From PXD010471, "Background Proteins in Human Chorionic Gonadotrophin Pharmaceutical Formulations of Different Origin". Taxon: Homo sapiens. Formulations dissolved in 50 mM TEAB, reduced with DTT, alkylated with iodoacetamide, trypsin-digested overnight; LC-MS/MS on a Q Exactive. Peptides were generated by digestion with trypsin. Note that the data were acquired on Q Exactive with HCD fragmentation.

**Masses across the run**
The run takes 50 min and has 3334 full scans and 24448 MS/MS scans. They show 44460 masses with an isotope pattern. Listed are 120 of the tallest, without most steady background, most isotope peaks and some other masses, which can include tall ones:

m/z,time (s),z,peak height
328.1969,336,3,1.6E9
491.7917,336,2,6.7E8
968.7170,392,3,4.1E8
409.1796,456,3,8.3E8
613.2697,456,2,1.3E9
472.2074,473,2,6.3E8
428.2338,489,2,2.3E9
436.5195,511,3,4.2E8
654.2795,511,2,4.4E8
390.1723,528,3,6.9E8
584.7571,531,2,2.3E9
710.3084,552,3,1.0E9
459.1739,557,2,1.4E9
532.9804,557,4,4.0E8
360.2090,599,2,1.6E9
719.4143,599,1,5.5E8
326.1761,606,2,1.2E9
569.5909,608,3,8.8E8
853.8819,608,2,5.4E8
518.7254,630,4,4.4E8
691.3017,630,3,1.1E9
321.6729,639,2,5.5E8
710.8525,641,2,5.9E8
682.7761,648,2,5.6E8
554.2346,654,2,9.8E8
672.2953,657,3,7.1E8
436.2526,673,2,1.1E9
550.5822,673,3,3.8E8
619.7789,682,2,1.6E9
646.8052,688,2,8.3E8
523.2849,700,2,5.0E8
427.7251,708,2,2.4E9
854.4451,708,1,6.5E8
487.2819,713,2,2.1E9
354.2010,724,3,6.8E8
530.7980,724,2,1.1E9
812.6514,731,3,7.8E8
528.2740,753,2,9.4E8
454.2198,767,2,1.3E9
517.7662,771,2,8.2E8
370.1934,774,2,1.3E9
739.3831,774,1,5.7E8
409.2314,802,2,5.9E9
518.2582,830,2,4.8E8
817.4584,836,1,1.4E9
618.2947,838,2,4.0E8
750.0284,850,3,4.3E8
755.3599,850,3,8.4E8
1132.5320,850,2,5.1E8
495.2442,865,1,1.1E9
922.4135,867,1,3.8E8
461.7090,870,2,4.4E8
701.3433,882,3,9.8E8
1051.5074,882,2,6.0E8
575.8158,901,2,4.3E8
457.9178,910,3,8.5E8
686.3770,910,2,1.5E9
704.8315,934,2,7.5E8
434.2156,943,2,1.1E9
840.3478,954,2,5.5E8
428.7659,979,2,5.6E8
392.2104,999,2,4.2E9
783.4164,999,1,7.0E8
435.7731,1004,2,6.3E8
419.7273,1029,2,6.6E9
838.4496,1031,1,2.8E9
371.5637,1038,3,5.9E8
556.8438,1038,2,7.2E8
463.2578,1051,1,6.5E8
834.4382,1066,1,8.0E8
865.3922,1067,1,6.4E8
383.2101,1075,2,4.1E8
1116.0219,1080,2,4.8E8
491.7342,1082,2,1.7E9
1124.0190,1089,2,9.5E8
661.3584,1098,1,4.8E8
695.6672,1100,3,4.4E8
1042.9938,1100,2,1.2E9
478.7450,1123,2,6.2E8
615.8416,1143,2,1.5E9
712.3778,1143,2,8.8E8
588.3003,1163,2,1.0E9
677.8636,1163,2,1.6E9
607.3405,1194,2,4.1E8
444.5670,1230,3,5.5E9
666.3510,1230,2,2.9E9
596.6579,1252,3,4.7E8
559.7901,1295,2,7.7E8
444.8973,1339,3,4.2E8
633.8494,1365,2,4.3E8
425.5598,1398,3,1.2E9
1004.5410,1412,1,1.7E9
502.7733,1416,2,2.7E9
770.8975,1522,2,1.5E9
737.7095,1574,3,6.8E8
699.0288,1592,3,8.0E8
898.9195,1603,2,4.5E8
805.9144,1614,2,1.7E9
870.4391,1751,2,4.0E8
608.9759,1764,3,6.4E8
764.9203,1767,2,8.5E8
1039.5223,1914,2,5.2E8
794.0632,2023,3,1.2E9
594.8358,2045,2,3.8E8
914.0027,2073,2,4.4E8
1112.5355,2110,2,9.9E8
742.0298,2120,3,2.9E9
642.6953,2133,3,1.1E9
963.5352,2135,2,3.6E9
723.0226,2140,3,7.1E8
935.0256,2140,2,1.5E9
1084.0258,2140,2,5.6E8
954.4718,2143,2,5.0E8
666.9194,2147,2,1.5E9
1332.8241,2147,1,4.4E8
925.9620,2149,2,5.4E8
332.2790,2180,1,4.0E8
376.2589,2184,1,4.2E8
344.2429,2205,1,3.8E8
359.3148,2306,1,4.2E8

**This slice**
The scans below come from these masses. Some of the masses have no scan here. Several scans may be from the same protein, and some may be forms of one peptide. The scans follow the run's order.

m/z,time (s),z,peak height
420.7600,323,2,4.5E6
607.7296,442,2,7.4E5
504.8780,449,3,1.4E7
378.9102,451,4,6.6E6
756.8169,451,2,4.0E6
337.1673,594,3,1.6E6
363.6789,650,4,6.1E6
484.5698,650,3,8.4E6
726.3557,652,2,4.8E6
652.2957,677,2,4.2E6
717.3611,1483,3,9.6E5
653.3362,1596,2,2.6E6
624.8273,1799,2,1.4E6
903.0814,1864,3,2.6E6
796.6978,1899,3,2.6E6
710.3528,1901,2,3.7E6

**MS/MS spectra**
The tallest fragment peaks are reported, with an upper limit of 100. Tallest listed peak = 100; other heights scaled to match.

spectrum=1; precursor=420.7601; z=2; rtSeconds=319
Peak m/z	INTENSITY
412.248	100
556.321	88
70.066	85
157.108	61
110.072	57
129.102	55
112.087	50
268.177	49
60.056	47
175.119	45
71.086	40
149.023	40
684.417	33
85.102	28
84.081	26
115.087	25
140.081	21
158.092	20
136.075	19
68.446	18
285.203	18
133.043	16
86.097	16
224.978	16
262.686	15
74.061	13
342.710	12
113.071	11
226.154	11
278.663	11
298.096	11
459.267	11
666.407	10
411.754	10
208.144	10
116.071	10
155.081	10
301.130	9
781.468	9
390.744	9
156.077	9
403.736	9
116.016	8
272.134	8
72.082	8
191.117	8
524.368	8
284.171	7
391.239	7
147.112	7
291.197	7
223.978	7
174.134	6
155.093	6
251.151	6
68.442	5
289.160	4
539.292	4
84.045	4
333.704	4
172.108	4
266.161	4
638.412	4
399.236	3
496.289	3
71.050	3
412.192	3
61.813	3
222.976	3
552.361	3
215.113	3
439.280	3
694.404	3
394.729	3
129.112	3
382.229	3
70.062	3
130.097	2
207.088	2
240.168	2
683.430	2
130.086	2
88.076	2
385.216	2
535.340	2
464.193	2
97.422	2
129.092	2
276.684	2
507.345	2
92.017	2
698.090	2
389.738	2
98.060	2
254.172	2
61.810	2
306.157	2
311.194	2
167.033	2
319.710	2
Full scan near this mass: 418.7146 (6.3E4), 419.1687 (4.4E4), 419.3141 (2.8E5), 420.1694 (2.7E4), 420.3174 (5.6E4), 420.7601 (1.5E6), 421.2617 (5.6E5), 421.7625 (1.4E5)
Peaks accounted for: y1 +R at 175.119; y3 +GG at 289.160; y5 +GI at 459.267; y6 +P at 556.321; y6++ at 278.663; y7 +K at 684.417; y7++ at 342.710; b2 +RK at 285.203; b4 +PG at 439.280; b5 +I at 552.361; b5++ at 276.684; b7 +GG at 666.407; b7++ at 333.704; y1-H2O at 157.108; y1-NH3 at 158.092; y2-NH3 at 215.113; y3-NH3 at 272.134; y4-NH3 at 385.216; y6-NH3 at 539.292; b2-NH3 at 268.177; b5-NH3 at 535.340; a1 at 129.112; a5 at 524.368; a7 at 638.412; precursor-H2O++ at 411.754; precursor-NH3++ at 412.248; immonium P at 70.066; immonium K-NH3 at 84.081; immonium L/I at 86.097; immonium R-NH3 at 112.087
Best hit: RKPGIGGR
Confidence in the match: 98%

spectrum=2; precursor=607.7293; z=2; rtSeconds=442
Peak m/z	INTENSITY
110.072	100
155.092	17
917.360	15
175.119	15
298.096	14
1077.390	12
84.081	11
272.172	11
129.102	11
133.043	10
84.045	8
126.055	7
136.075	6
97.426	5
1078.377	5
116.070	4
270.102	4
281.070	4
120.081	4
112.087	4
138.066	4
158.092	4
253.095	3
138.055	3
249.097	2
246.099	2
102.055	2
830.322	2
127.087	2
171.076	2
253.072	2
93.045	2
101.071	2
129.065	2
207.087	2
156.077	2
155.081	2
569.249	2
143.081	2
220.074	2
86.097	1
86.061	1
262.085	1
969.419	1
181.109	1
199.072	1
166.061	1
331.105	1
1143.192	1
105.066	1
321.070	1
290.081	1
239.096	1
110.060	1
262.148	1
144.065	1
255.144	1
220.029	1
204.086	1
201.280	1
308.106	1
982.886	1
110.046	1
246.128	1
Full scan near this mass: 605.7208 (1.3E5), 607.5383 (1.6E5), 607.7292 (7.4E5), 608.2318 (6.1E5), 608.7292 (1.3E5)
Peaks accounted for: none made
Best hit: unknown

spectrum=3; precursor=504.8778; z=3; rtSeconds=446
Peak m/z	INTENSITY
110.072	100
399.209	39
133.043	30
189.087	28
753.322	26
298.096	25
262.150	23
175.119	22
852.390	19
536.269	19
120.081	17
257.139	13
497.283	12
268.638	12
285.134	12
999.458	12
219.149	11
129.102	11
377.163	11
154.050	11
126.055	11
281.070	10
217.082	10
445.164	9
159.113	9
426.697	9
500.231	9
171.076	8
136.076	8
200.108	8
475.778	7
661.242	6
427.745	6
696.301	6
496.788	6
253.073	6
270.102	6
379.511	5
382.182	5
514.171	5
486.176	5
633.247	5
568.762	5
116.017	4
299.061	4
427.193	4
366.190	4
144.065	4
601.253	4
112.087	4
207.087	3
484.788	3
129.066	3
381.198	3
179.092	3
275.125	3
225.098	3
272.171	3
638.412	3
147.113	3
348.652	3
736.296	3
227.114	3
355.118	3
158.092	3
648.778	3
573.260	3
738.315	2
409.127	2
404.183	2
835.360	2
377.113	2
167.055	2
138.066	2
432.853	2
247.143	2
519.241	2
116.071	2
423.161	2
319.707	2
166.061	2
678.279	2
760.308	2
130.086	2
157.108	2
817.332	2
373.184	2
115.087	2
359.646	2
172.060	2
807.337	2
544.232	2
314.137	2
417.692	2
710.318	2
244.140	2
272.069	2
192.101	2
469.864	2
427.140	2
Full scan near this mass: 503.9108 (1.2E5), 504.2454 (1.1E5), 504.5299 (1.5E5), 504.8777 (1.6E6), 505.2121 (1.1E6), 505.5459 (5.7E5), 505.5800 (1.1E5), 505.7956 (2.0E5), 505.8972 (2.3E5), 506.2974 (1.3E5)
Peaks accounted for: y1 +R at 175.119; y2 +S at 262.150; y3 +H at 399.209; y3++ at 200.108; y4 +H at 536.269; y4++ at 268.638; y5 +C(+57.02) at 696.301; y5++ at 348.652; y6 +G at 753.322; y6++ at 377.163; y7 +V at 852.390; y7++ at 426.697; y8 +F at 999.458; y8++ at 500.231; y9++ +H at 568.762; y9+++ at 379.511; y10++ +C(+57.02) at 648.778; y10+++ at 432.853; b2 +SE at 217.082; b3 +C(+57.02) at 377.113; b4 +H at 514.171; b5 +F at 661.242; b6 +V at 760.308; b7 +G at 817.332; y1-H2O at 157.108; y1-NH3 at 158.092; y2-H2O at 244.140; y3-H2O at 381.198; y3-NH3 at 382.182; y4-NH3 at 519.241; y6-NH3 at 736.296; y7-NH3 at 835.360; y7-H2O++ at 417.692; a2 at 189.087; a4 at 486.176; a5 at 633.247; internal-HS-H2O at 207.087; internal-FV-CO at 219.149; internal-HS at 225.098; internal-FV at 247.143; internal-HF-CO at 257.139; internal-C(+57.02)H-CO at 270.102; internal-HH at 275.125; internal-HF at 285.134; internal-C(+57.02)H at 298.096; internal-GC(+57.02)H at 355.118; internal-EC(+57.02)H-H2O at 409.127; internal-EC(+57.02)H at 427.140; internal-C(+57.02)HF at 445.164; internal-C(+57.02)HFV at 544.232; immonium H at 110.072; immonium R-NH3 at 112.087; immonium F at 120.081; immonium C(cam) at 133.043
Best hit: SEC(+57.02)HFVGC(+57.02)HHSR
Confidence in the match: 99%

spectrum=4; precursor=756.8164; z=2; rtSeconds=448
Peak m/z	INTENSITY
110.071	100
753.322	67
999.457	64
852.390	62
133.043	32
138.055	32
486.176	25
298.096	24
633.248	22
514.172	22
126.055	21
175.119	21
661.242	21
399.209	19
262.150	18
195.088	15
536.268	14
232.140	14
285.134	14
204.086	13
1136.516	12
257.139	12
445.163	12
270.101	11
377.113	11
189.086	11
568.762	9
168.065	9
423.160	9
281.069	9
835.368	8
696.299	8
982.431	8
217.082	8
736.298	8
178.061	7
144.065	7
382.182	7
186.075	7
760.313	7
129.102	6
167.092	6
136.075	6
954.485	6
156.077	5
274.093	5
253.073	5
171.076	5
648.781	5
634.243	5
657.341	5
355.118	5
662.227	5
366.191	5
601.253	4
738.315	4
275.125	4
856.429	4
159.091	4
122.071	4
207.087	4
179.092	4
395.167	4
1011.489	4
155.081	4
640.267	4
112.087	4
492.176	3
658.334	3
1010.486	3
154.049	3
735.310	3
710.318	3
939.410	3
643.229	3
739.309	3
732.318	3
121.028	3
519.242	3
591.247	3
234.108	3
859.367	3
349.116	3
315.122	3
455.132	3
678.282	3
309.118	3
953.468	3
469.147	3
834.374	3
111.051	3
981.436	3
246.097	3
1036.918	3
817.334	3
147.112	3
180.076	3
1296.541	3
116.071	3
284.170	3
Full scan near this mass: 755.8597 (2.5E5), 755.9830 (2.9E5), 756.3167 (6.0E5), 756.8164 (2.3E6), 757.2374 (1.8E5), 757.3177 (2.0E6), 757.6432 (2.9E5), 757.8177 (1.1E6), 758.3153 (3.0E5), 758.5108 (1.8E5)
The same neutral mass as scan 3, at another charge and at about the same time. Shared peaks include scan 3's y3, y4, y5, y6, y7, y8, y9++ and y10++.
Peaks accounted for: y1 +R at 175.119; y2 +S at 262.150; y3 +H at 399.209; y4 +H at 536.268; y5 +C(+57.02) at 696.299; y6 +G at 753.322; y7 +V at 852.390; y8 +F at 999.457; y9 +H at 1136.516; y9++ at 568.762; y10 +C(+57.02) at 1296.541; y10++ at 648.781; b2 +SE at 217.082; b3 +C(+57.02) at 377.113; b4 +H at 514.172; b5 +F at 661.242; b6 +V at 760.313; b7 +G at 817.334; y3-NH3 at 382.182; y4-NH3 at 519.242; y6-H2O at 735.310; y6-NH3 at 736.298; y7-H2O at 834.374; y7-NH3 at 835.368; y8-NH3 at 982.431; y10-NH3++ at 640.267; b5-H2O at 643.229; a2 at 189.086; a3 at 349.116; a4 at 486.176; a5 at 633.248; a6 at 732.318; internal-HF-CO at 257.139; internal-C(+57.02)H-CO at 270.101; internal-HH at 275.125; internal-HF at 285.134; internal-C(+57.02)H at 298.096; internal-GC(+57.02)H at 355.118; internal-C(+57.02)HF at 445.163; internal-GC(+57.02)HH at 492.176; immonium H at 110.071; immonium R-NH3 at 112.087; immonium C(cam) at 133.043
Best hit: SEC(+57.02)HFVGC(+57.02)HHSR
Confidence in the match: 99%

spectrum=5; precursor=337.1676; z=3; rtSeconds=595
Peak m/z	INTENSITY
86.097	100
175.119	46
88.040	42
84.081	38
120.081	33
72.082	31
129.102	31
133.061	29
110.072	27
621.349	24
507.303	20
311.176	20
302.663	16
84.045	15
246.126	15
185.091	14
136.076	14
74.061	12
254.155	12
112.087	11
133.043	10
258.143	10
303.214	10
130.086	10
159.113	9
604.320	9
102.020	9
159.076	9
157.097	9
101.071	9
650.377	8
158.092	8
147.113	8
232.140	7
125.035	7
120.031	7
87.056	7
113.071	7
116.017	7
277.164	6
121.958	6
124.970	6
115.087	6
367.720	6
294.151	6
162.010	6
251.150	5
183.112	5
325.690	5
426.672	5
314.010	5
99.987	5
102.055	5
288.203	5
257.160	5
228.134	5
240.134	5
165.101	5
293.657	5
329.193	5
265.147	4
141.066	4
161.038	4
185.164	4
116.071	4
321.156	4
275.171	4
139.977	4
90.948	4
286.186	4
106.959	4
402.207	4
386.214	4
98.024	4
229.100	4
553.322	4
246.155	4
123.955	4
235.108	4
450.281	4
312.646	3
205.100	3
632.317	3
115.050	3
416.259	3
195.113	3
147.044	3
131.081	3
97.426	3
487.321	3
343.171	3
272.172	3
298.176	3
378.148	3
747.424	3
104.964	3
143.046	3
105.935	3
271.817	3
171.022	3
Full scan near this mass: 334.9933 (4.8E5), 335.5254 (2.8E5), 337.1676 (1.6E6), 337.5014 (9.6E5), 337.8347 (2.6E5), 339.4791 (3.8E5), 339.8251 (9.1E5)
Peaks accounted for: y1 +R at 175.119; y2 +K at 303.214; y3 +F at 450.281; y4 +G at 507.303; y4++ at 254.155; y5 +N at 621.349; y5++ at 311.176; y6++ +I at 367.720; y1-NH3 at 158.092; y2-NH3 at 286.186; y5-NH3 at 604.320; y5-NH3++ at 302.663; a1 at 88.040; immonium K-NH3 at 84.081; immonium L/I at 86.097; immonium N at 87.056; immonium R-NH3 at 112.087; immonium F at 120.081; immonium C(cam) at 133.043
Best hit: DC(+57.02)INGFKR
Confidence in the match: 99%

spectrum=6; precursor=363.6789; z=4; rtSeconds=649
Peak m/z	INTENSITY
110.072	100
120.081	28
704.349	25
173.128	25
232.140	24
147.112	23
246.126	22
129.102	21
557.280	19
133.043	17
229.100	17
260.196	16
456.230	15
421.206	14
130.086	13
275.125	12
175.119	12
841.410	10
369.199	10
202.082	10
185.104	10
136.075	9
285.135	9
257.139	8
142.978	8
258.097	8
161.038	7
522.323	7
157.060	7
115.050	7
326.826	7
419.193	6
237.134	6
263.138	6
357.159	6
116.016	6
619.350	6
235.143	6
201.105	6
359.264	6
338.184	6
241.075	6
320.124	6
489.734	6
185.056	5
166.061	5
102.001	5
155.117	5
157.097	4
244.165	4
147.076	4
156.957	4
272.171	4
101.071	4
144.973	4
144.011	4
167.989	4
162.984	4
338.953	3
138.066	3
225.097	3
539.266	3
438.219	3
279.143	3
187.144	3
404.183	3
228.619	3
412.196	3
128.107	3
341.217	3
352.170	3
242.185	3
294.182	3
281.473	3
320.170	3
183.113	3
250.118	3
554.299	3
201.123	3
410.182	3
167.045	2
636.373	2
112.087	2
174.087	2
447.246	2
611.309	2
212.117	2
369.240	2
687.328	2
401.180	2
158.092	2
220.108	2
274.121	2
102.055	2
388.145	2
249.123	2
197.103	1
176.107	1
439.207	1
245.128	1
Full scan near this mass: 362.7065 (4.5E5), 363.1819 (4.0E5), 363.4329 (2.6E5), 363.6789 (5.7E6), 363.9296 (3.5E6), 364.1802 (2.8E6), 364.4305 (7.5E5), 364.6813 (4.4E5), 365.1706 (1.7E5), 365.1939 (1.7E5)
Peaks accounted for: y1 +R at 175.119; y2 +G at 232.140; y3 +H at 369.199; y3++ at 185.104; y4 +S at 456.230; y4++ at 228.619; y5 +T at 557.280; y5++ at 279.143; y6 +F at 704.349; y7 +H at 841.410; y7++ at 421.206; y8++ +H at 489.734; y8+++ at 326.826; y9++ +V at 539.266; b2 +C(+57.02)L at 274.121; y1-NH3 at 158.092; y3-NH3 at 352.170; y4-H2O at 438.219; y4-NH3 at 439.207; y4-NH3++ at 220.108; y6-NH3 at 687.328; y7-H2O++ at 412.196; b3-H2O at 357.159; a1 at 133.043; a2 at 246.126; internal-TV-CO at 173.128; internal-TV-H2O at 183.113; internal-SH-CO at 197.103; internal-TV at 201.123; internal-SH at 225.097; internal-VH at 237.134; internal-FT at 249.123; internal-HF-CO at 257.139; internal-HH at 275.125; internal-HF at 285.135; internal-TVH-H2O at 320.170; internal-TVH at 338.184; immonium H at 110.072; immonium R-NH3 at 112.087; immonium F at 120.081
Best hit: C(+57.02)LTVHHFTSHGR
Confidence in the match: 99%

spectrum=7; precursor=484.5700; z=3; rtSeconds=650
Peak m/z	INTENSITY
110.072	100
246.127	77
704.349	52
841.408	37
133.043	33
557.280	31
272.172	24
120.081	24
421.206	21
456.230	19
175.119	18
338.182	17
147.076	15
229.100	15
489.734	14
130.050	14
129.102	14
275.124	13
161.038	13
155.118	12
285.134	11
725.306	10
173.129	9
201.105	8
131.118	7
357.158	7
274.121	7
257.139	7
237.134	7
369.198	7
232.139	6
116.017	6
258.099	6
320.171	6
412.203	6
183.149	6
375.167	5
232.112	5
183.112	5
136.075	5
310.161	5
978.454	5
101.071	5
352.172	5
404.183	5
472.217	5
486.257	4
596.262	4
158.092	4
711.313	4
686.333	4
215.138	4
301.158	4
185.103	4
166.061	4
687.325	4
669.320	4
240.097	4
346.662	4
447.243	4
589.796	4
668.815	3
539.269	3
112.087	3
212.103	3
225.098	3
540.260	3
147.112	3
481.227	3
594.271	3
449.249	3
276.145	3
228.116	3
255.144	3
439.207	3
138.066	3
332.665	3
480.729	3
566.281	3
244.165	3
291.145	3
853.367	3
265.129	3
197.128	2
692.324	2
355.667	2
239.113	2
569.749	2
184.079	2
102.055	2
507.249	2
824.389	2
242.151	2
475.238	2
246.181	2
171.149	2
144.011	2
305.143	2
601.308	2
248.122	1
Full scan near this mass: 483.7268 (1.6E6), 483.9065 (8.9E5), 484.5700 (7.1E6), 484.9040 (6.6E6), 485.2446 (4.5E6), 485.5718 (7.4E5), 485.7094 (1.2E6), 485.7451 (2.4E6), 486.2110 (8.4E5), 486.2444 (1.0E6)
Same neutral mass as scan 6, in a different charge state and at about the same time. Recurring here: scan 6's y3++, y4, y5, y6, y7, y7++, y8++ and y9++.
Peaks accounted for: y1 +R at 175.119; y2 +G at 232.139; y3 +H at 369.198; y3++ at 185.103; y4 +S at 456.230; y5 +T at 557.280; y6 +F at 704.349; y7 +H at 841.408; y7++ at 421.206; y8 +H at 978.454; y8++ at 489.734; y9++ +V at 539.269; y10++ +T at 589.796; b2 +C(+57.02)L at 274.121; b3 +T at 375.167; y1-NH3 at 158.092; y3-NH3 at 352.172; y4-NH3 at 439.207; y6-H2O at 686.333; y6-NH3 at 687.325; y7-H2O++ at 412.203; y8-H2O++ at 480.729; y8-NH3++ at 481.227; b3-H2O at 357.158; a1 at 133.043; a2 at 246.127; internal-LT-H2O at 197.128; internal-LT at 215.138; internal-SH at 225.098; internal-VH at 237.134; internal-HF-CO at 257.139; internal-HH at 275.124; internal-HF at 285.134; internal-TVH-H2O at 320.171; internal-TVH at 338.182; internal-TVHH at 475.238; immonium H at 110.072; immonium R-NH3 at 112.087; immonium F at 120.081
Best hit: C(+57.02)LTVHHFTSHGR
Confidence in the match: 99%

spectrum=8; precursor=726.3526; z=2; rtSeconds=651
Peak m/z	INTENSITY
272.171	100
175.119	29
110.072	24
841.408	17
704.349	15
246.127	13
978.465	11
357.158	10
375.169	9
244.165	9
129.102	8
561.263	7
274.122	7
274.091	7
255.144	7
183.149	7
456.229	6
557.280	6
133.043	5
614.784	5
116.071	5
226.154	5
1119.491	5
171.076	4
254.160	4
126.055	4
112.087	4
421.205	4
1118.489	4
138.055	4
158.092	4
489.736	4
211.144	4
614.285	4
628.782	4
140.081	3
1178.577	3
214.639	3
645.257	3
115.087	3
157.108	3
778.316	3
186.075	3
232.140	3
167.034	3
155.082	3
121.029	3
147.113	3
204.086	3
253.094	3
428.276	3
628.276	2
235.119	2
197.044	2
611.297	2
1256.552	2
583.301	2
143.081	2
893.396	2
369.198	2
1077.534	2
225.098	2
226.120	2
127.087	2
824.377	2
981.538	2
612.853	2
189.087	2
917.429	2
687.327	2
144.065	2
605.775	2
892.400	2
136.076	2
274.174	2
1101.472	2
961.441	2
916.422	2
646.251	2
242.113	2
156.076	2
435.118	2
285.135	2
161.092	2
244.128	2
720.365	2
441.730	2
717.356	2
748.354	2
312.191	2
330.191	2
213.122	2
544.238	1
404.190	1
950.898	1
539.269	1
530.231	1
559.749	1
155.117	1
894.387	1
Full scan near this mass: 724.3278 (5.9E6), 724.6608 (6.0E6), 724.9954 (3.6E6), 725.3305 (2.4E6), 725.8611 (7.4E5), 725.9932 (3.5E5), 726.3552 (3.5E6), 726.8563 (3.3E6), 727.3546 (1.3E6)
The same neutral mass as scan 7, at another charge and at about the same time. The peaks in common include scan 7's y4, y5, y6, y7, y7++, y8, y8++ and y9++.
Peaks accounted for: y1 +R at 175.119; y2 +G at 232.140; y3 +H at 369.198; y4 +S at 456.229; y5 +T at 557.280; y6 +F at 704.349; y7 +H at 841.408; y7++ at 421.205; y8 +H at 978.465; y8++ at 489.736; y9 +V at 1077.534; y9++ at 539.269; y10 +T at 1178.577; b2 +C(+57.02)L at 274.122; b3 +T at 375.169; b5 +VH at 611.297; b6 +H at 748.354; y1-H2O at 157.108; y1-NH3 at 158.092; y6-NH3 at 687.327; y7-NH3 at 824.377; y8-NH3 at 961.441; b3-H2O at 357.158; a1 at 133.043; a2 at 246.127; a5 at 583.301; a6 at 720.365; immonium H at 110.072; immonium R-NH3 at 112.087
Best hit: C(+57.02)LTVHHFTSHGR
Confidence in the match: 99%

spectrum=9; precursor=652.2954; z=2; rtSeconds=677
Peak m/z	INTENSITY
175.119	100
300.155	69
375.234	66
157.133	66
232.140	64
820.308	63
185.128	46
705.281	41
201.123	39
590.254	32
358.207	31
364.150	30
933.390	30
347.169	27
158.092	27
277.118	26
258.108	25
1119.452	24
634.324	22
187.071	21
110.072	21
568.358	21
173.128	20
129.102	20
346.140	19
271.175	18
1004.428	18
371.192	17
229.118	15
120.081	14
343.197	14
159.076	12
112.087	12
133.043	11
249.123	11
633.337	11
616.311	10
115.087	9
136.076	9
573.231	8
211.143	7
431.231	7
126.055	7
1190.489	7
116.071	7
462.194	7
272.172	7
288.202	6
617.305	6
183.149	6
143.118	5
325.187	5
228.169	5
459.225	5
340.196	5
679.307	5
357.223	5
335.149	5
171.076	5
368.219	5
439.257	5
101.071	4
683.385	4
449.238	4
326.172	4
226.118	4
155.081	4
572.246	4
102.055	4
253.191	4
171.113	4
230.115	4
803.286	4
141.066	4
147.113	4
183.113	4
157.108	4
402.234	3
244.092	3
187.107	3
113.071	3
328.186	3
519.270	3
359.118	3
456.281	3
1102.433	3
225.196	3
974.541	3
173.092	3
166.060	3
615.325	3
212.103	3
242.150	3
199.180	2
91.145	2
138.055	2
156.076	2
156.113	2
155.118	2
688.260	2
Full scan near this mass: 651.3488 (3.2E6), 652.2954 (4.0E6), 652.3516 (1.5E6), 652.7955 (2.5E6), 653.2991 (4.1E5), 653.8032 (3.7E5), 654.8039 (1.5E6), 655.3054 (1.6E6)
Peaks accounted for: y1 +R at 175.119; y2 +G at 232.140; y3 +D at 347.169; y4 +D at 462.194; y5 +Q at 590.254; y6 +D at 705.281; y7 +D at 820.308; y8 +L at 933.390; y9 +A at 1004.428; y10 +D at 1119.452; y11 +A at 1190.489; b2 +LA at 185.128; b3 +D at 300.155; b4 +A at 371.192; y1-H2O at 157.108; y1-NH3 at 158.092; y5-H2O at 572.246; y5-NH3 at 573.231; y7-NH3 at 803.286; y10-NH3 at 1102.433; a2 at 157.133; a4 at 343.197; internal-AD-CO at 159.076; internal-AD at 187.071; internal-LD-CO at 201.123; internal-LD at 229.118; internal-DQ at 244.092; internal-ADA at 258.108; internal-DDQ at 359.118; immonium Q at 101.071; immonium R-NH3 at 112.087
Best hit: LADALDDQDDGR
Confidence in the match: 99%

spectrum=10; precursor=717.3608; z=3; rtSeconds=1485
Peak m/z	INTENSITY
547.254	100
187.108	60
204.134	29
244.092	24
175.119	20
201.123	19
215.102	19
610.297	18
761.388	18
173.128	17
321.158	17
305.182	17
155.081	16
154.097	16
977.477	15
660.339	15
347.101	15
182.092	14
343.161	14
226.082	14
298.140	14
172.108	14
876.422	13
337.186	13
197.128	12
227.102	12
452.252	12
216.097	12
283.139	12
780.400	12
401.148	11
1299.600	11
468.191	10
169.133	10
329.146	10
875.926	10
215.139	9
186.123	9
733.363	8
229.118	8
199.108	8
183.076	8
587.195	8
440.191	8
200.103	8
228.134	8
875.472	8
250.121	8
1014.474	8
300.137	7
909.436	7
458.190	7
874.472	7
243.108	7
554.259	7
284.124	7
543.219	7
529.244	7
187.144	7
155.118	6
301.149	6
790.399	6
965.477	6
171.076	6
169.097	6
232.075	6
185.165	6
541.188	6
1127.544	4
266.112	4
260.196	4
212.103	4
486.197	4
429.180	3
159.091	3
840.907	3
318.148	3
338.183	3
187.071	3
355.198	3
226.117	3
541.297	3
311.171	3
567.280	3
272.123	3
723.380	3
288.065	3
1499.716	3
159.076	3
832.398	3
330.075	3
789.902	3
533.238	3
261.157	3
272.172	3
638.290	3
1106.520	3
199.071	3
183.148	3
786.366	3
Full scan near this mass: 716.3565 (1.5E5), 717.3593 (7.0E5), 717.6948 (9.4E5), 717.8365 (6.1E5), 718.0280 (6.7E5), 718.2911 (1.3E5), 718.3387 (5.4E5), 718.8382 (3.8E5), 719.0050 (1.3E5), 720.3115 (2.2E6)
Peaks accounted for: y2 +GK at 204.134; y3 +T at 305.182; y4 +F at 452.252; y5 +D at 567.280; y9 at 965.477; y13++ at 733.363; y14++ +I at 789.902; y16++ +GD at 875.926; b2 +QA at 200.103; b3 +T at 301.149; y2-H2O at 186.123; y2-NH3 at 187.108; b2-H2O at 182.092; b2-NH3 at 183.076; b3-H2O at 283.139; b3-NH3 at 284.124; b6-H2O at 554.259; b16-H2O++ at 840.907; a2 at 172.108; internal-VGD at 272.123; internal-DIN at 343.161; y16++ isotope at 876.422
Best hit: QATVGDINTERPGMLDFTGK
Confidence in the match: 99%

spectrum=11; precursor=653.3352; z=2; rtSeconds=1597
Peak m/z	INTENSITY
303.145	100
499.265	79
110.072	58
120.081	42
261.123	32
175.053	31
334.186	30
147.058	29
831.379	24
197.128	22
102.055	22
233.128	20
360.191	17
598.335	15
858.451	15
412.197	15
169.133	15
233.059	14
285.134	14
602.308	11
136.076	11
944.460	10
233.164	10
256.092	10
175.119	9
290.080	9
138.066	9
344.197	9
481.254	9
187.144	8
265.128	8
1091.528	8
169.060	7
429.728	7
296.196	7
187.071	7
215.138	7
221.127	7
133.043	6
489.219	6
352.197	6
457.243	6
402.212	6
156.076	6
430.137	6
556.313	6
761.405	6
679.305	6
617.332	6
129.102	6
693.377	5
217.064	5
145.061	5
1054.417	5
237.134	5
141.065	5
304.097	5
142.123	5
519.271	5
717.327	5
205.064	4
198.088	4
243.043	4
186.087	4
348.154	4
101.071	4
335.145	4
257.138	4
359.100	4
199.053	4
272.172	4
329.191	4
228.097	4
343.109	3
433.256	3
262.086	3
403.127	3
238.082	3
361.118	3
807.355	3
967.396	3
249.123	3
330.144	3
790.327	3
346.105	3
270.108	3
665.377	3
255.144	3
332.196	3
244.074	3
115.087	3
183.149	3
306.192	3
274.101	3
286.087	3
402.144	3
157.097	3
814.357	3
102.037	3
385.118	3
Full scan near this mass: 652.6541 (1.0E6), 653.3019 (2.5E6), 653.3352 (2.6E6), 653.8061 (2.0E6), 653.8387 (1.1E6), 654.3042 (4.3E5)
Peaks accounted for: y1 +R at 175.119; y2 +P at 272.172; y3 +G at 329.191; y4 +C(+57.02) at 489.219; y5 +L at 602.308; y6 +D at 717.327; y7 +N at 831.379; y8 +I at 944.460; y9 +F at 1091.528; b2 +LT at 215.138; y2-NH3 at 255.144; y7-NH3 at 814.357; b2-H2O at 197.128; b3-H2O at 344.197; a2 at 187.144; immonium F at 120.081; immonium C(cam) at 133.043
Best hit: LTFINDLC(+57.02)GPR
Confidence in the match: 99%

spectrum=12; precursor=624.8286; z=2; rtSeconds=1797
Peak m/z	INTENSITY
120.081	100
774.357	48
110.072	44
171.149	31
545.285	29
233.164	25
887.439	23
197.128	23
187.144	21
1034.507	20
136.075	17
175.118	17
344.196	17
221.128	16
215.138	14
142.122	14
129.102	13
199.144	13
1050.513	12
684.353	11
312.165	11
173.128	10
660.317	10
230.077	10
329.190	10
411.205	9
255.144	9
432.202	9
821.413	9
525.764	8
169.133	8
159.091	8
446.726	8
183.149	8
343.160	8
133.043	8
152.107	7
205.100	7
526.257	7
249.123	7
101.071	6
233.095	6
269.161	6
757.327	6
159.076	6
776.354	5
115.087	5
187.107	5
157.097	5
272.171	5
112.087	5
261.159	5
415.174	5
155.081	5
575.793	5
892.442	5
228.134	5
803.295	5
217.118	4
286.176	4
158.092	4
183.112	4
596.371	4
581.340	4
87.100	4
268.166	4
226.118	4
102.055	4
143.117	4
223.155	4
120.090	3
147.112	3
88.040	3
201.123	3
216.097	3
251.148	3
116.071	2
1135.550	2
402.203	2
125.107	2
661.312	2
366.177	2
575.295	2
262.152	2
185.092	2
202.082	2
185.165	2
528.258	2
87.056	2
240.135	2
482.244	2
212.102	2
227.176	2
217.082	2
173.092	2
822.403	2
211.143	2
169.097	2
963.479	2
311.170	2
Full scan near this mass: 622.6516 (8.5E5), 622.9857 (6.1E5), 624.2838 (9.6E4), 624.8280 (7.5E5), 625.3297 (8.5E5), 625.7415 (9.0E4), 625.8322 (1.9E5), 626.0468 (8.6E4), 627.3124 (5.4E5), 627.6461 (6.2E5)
Relative to scan 11, the neutral mass is about 57.01 Da lighter. The peaks in common include scan 11's b2, y1, y2 and y3. Moved by the same mass: that scan's y4 to 432.202, y5 to 545.285, y6 to 660.317, y7 to 774.357, y8 to 887.439.
Peaks accounted for: y1 +R at 175.118; y2 +P at 272.171; y3 +G at 329.190; y4 +C at 432.202; y5 +L at 545.285; y6 +D at 660.317; y7 +N at 774.357; y8 +I at 887.439; y9 +F at 1034.507; y10 +T at 1135.550; b2 +LT at 215.138; y1-NH3 at 158.092; y2-NH3 at 255.144; y3-NH3 at 312.165; y4-NH3 at 415.174; y5-NH3 at 528.258; y7-NH3 at 757.327; b2-H2O at 197.128; b3-H2O at 344.196; a2 at 187.144; internal-GP at 155.081; internal-ND-CO at 202.082; internal-TF-CO at 221.128; internal-IN at 228.134; internal-ND at 230.077; internal-FI-CO at 233.164; internal-TF at 249.123; internal-FI at 261.159; internal-IND at 343.160; immonium N at 87.056; immonium D at 88.040; immonium R-NH3 at 112.087; immonium F at 120.081
Best hit: LTFINDLCGPR
Confidence in the match: 99%

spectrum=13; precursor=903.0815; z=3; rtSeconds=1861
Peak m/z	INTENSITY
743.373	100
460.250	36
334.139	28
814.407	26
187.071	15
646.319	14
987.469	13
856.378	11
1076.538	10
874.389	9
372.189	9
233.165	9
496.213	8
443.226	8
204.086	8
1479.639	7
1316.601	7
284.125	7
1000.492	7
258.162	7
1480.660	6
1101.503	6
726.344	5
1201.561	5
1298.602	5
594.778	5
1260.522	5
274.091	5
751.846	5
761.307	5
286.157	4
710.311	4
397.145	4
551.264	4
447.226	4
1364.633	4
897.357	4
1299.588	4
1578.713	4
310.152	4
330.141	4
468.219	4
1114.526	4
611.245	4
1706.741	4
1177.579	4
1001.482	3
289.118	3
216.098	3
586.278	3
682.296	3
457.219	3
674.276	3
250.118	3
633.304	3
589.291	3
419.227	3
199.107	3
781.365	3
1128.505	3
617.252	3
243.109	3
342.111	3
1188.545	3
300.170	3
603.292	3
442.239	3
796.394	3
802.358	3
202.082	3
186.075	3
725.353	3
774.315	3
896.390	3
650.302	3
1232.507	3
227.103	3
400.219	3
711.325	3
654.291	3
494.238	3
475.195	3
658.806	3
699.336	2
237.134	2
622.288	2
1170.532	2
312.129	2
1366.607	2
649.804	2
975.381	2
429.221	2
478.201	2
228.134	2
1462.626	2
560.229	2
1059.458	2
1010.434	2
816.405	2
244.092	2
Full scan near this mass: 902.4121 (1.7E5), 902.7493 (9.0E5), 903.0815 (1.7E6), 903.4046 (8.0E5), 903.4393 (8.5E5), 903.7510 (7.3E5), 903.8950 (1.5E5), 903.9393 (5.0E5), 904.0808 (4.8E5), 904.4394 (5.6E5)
Peaks accounted for: y4 at 460.250; y5 +E at 589.291; y6 +G at 646.319; y7 +P at 743.373; y7++ at 372.189; y8 +A at 814.407; y9 +W at 1000.492; y10 +N at 1114.526; y11 +S at 1201.561; y12 +Y at 1364.633; y13 +D at 1479.639; y14 +V at 1578.713; b2 +GE at 187.071; b3 +F at 334.139; b4 +I at 447.226; b5 +W at 633.304; b10 at 1128.505; b15 at 1706.741; b19++ at 1059.458; y4-H2O at 442.239; y4-NH3 at 443.226; y7-H2O at 725.353; y7-NH3 at 726.344; y8-H2O at 796.394; y13-NH3 at 1462.626; y23-NH3++ at 1316.601; b4-H2O at 429.221; a4 at 419.227; internal-PT at 199.107; internal-SN at 202.082; internal-EP at 227.103; internal-HV at 237.134; internal-WV-CO at 258.162; internal-PGE at 284.125; internal-WV at 286.157; internal-IW at 300.170; internal-DGSH at 397.145
Best hit: GEFIWVDGSHVDYSNWAPGEPTSR isolated at M+1
Confidence in the match: 99%

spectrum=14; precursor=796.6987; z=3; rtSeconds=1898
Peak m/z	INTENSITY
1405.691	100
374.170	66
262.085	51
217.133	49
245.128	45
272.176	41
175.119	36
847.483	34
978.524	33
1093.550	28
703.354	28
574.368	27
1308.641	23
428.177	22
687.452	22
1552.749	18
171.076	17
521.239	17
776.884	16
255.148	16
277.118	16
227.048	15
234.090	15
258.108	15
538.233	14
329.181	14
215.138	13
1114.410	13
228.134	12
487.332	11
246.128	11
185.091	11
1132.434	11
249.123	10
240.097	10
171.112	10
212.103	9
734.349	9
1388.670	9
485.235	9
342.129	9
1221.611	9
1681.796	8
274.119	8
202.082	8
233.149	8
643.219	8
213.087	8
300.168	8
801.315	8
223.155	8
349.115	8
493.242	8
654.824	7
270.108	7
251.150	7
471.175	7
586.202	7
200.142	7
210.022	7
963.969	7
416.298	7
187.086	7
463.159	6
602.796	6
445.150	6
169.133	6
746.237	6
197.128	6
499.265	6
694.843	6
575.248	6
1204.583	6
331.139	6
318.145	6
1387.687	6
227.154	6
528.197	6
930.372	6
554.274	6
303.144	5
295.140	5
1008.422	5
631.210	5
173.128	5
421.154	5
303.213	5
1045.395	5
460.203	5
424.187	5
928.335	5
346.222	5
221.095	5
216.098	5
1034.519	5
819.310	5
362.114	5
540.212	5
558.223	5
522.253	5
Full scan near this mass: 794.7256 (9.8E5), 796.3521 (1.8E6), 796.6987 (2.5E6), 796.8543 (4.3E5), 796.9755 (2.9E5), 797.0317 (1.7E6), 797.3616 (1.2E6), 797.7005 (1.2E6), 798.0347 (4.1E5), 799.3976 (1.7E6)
Peaks accounted for: y1 +R at 175.119; y2 +K at 303.213; y3 +L at 416.298; y4 +A at 487.332; y5 +S at 574.368; y6 +L at 687.452; y7 +C(+57.02) at 847.483; y8 +M at 978.524; y9 +D at 1093.550; y10 +Q at 1221.611; y11 +S at 1308.641; y11++ at 654.824; y12 +P at 1405.691; y12++ at 703.354; y13 +F at 1552.749; y13++ at 776.884; y14 +E at 1681.796; b2 +TC(+57.02) at 262.085; b3 +S at 349.115; b4 +N at 463.159; y3-NH3++ at 200.142; y10-NH3 at 1204.583; y10-NH3++ at 602.796; y12-H2O at 1387.687; y12-NH3 at 1388.670; y12-NH3++ at 694.843; b4-H2O at 445.150; a2 at 234.090; internal-PS at 185.091; internal-SN at 202.082; internal-NP at 212.103; internal-SQ at 216.098; internal-PF-CO at 217.133; internal-PF at 245.128; internal-FE-CO at 249.123; internal-FE at 277.118; internal-C(+57.02)SN at 362.114; internal-PFE at 374.170; internal-FEF at 424.187; internal-PSQD at 428.177; internal-PFEF at 521.239
Best hit: TC(+57.02)SNPFEFPSQDMC(+57.02)LSALKR
Confidence in the match: 99%

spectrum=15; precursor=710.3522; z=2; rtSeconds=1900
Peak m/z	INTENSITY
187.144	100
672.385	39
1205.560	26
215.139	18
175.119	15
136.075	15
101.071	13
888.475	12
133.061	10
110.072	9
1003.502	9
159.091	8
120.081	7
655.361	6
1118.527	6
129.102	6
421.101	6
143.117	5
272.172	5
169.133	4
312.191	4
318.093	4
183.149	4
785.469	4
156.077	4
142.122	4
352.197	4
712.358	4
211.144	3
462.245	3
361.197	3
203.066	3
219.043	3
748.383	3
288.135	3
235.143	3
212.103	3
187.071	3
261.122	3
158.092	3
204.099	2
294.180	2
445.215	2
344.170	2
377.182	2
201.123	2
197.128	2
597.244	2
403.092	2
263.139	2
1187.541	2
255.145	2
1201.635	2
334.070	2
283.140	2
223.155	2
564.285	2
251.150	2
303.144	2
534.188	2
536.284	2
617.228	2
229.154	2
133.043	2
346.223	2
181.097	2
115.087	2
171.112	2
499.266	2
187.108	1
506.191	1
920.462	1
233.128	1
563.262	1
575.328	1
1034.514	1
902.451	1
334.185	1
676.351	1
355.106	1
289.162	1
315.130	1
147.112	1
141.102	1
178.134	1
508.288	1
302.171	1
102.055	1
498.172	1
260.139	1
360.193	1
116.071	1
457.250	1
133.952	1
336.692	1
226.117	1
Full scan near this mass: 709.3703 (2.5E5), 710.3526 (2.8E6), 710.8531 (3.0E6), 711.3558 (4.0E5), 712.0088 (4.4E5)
Peaks accounted for: y1 +P at 116.071; y2 +V at 215.139; y3 +S at 302.171; b2 +YV at 263.139; b3 +P at 360.193; b5 +SK at 575.328; b9 at 1118.527; b10 +S at 1205.560; y2-H2O at 197.128; a2 at 235.143; immonium H at 110.072; immonium F at 120.081; immonium C(cam) at 133.043; immonium Y at 136.075
Best hit: YVPSKVHFC(+57.02)SVP
Confidence in the match: 45%

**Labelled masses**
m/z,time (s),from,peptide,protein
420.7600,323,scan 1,RKPGIGGR,CD99L2
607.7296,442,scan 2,unknown,-
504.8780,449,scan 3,SEC(+57.02)HFVGC(+57.02)HHSR,LYPD6B
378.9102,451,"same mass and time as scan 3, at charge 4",SEC(+57.02)HFVGC(+57.02)HHSR,LYPD6B
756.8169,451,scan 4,SEC(+57.02)HFVGC(+57.02)HHSR,LYPD6B
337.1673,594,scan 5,DC(+57.02)INGFKR,CRIM1
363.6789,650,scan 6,C(+57.02)LTVHHFTSHGR,LYPD6B
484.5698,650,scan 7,C(+57.02)LTVHHFTSHGR,LYPD6B
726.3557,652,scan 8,C(+57.02)LTVHHFTSHGR,LYPD6B
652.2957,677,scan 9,LADALDDQDDGR,CD99L2
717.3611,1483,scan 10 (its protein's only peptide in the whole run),QATVGDINTERPGMLDFTGK,DBI (rests on one peptide)
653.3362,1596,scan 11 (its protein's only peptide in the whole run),LTFINDLC(+57.02)GPR,ECM1 (rests on one peptide)
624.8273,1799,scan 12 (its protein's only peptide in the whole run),LTFINDLCGPR,ECM1 (rests on one peptide)
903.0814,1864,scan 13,GEFIWVDGSHVDYSNWAPGEPTSR isolated at M+1,FCER2
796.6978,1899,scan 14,TC(+57.02)SNPFEFPSQDMC(+57.02)LSALKR,CRIM1
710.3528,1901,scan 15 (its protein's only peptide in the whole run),YVPSKVHFC(+57.02)SVP (only a guess),"SHROOM3, if the peptide is right (rests on one peptide)"

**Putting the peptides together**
- Scans 1 and 9: 2 peptides of CD99 antigen-like protein 2 (CD99L2, Q8TCZ2). These scans cover residues 73-92 of its 262 residues.
- Scans 3, 4, 6, 7 and 8: 2 peptides of Ly6/PLAUR domain-containing protein 6B (LYPD6B, Q8NI32). These scans cover residues 90-101 and 113-124 of its 183 residues.
- Scans 5 and 14: 2 peptides of Cysteine-rich motor neuron 1 protein (CRIM1, Q9NZV1). These scans cover residues 147-166 and 481-488 of its 1036 residues.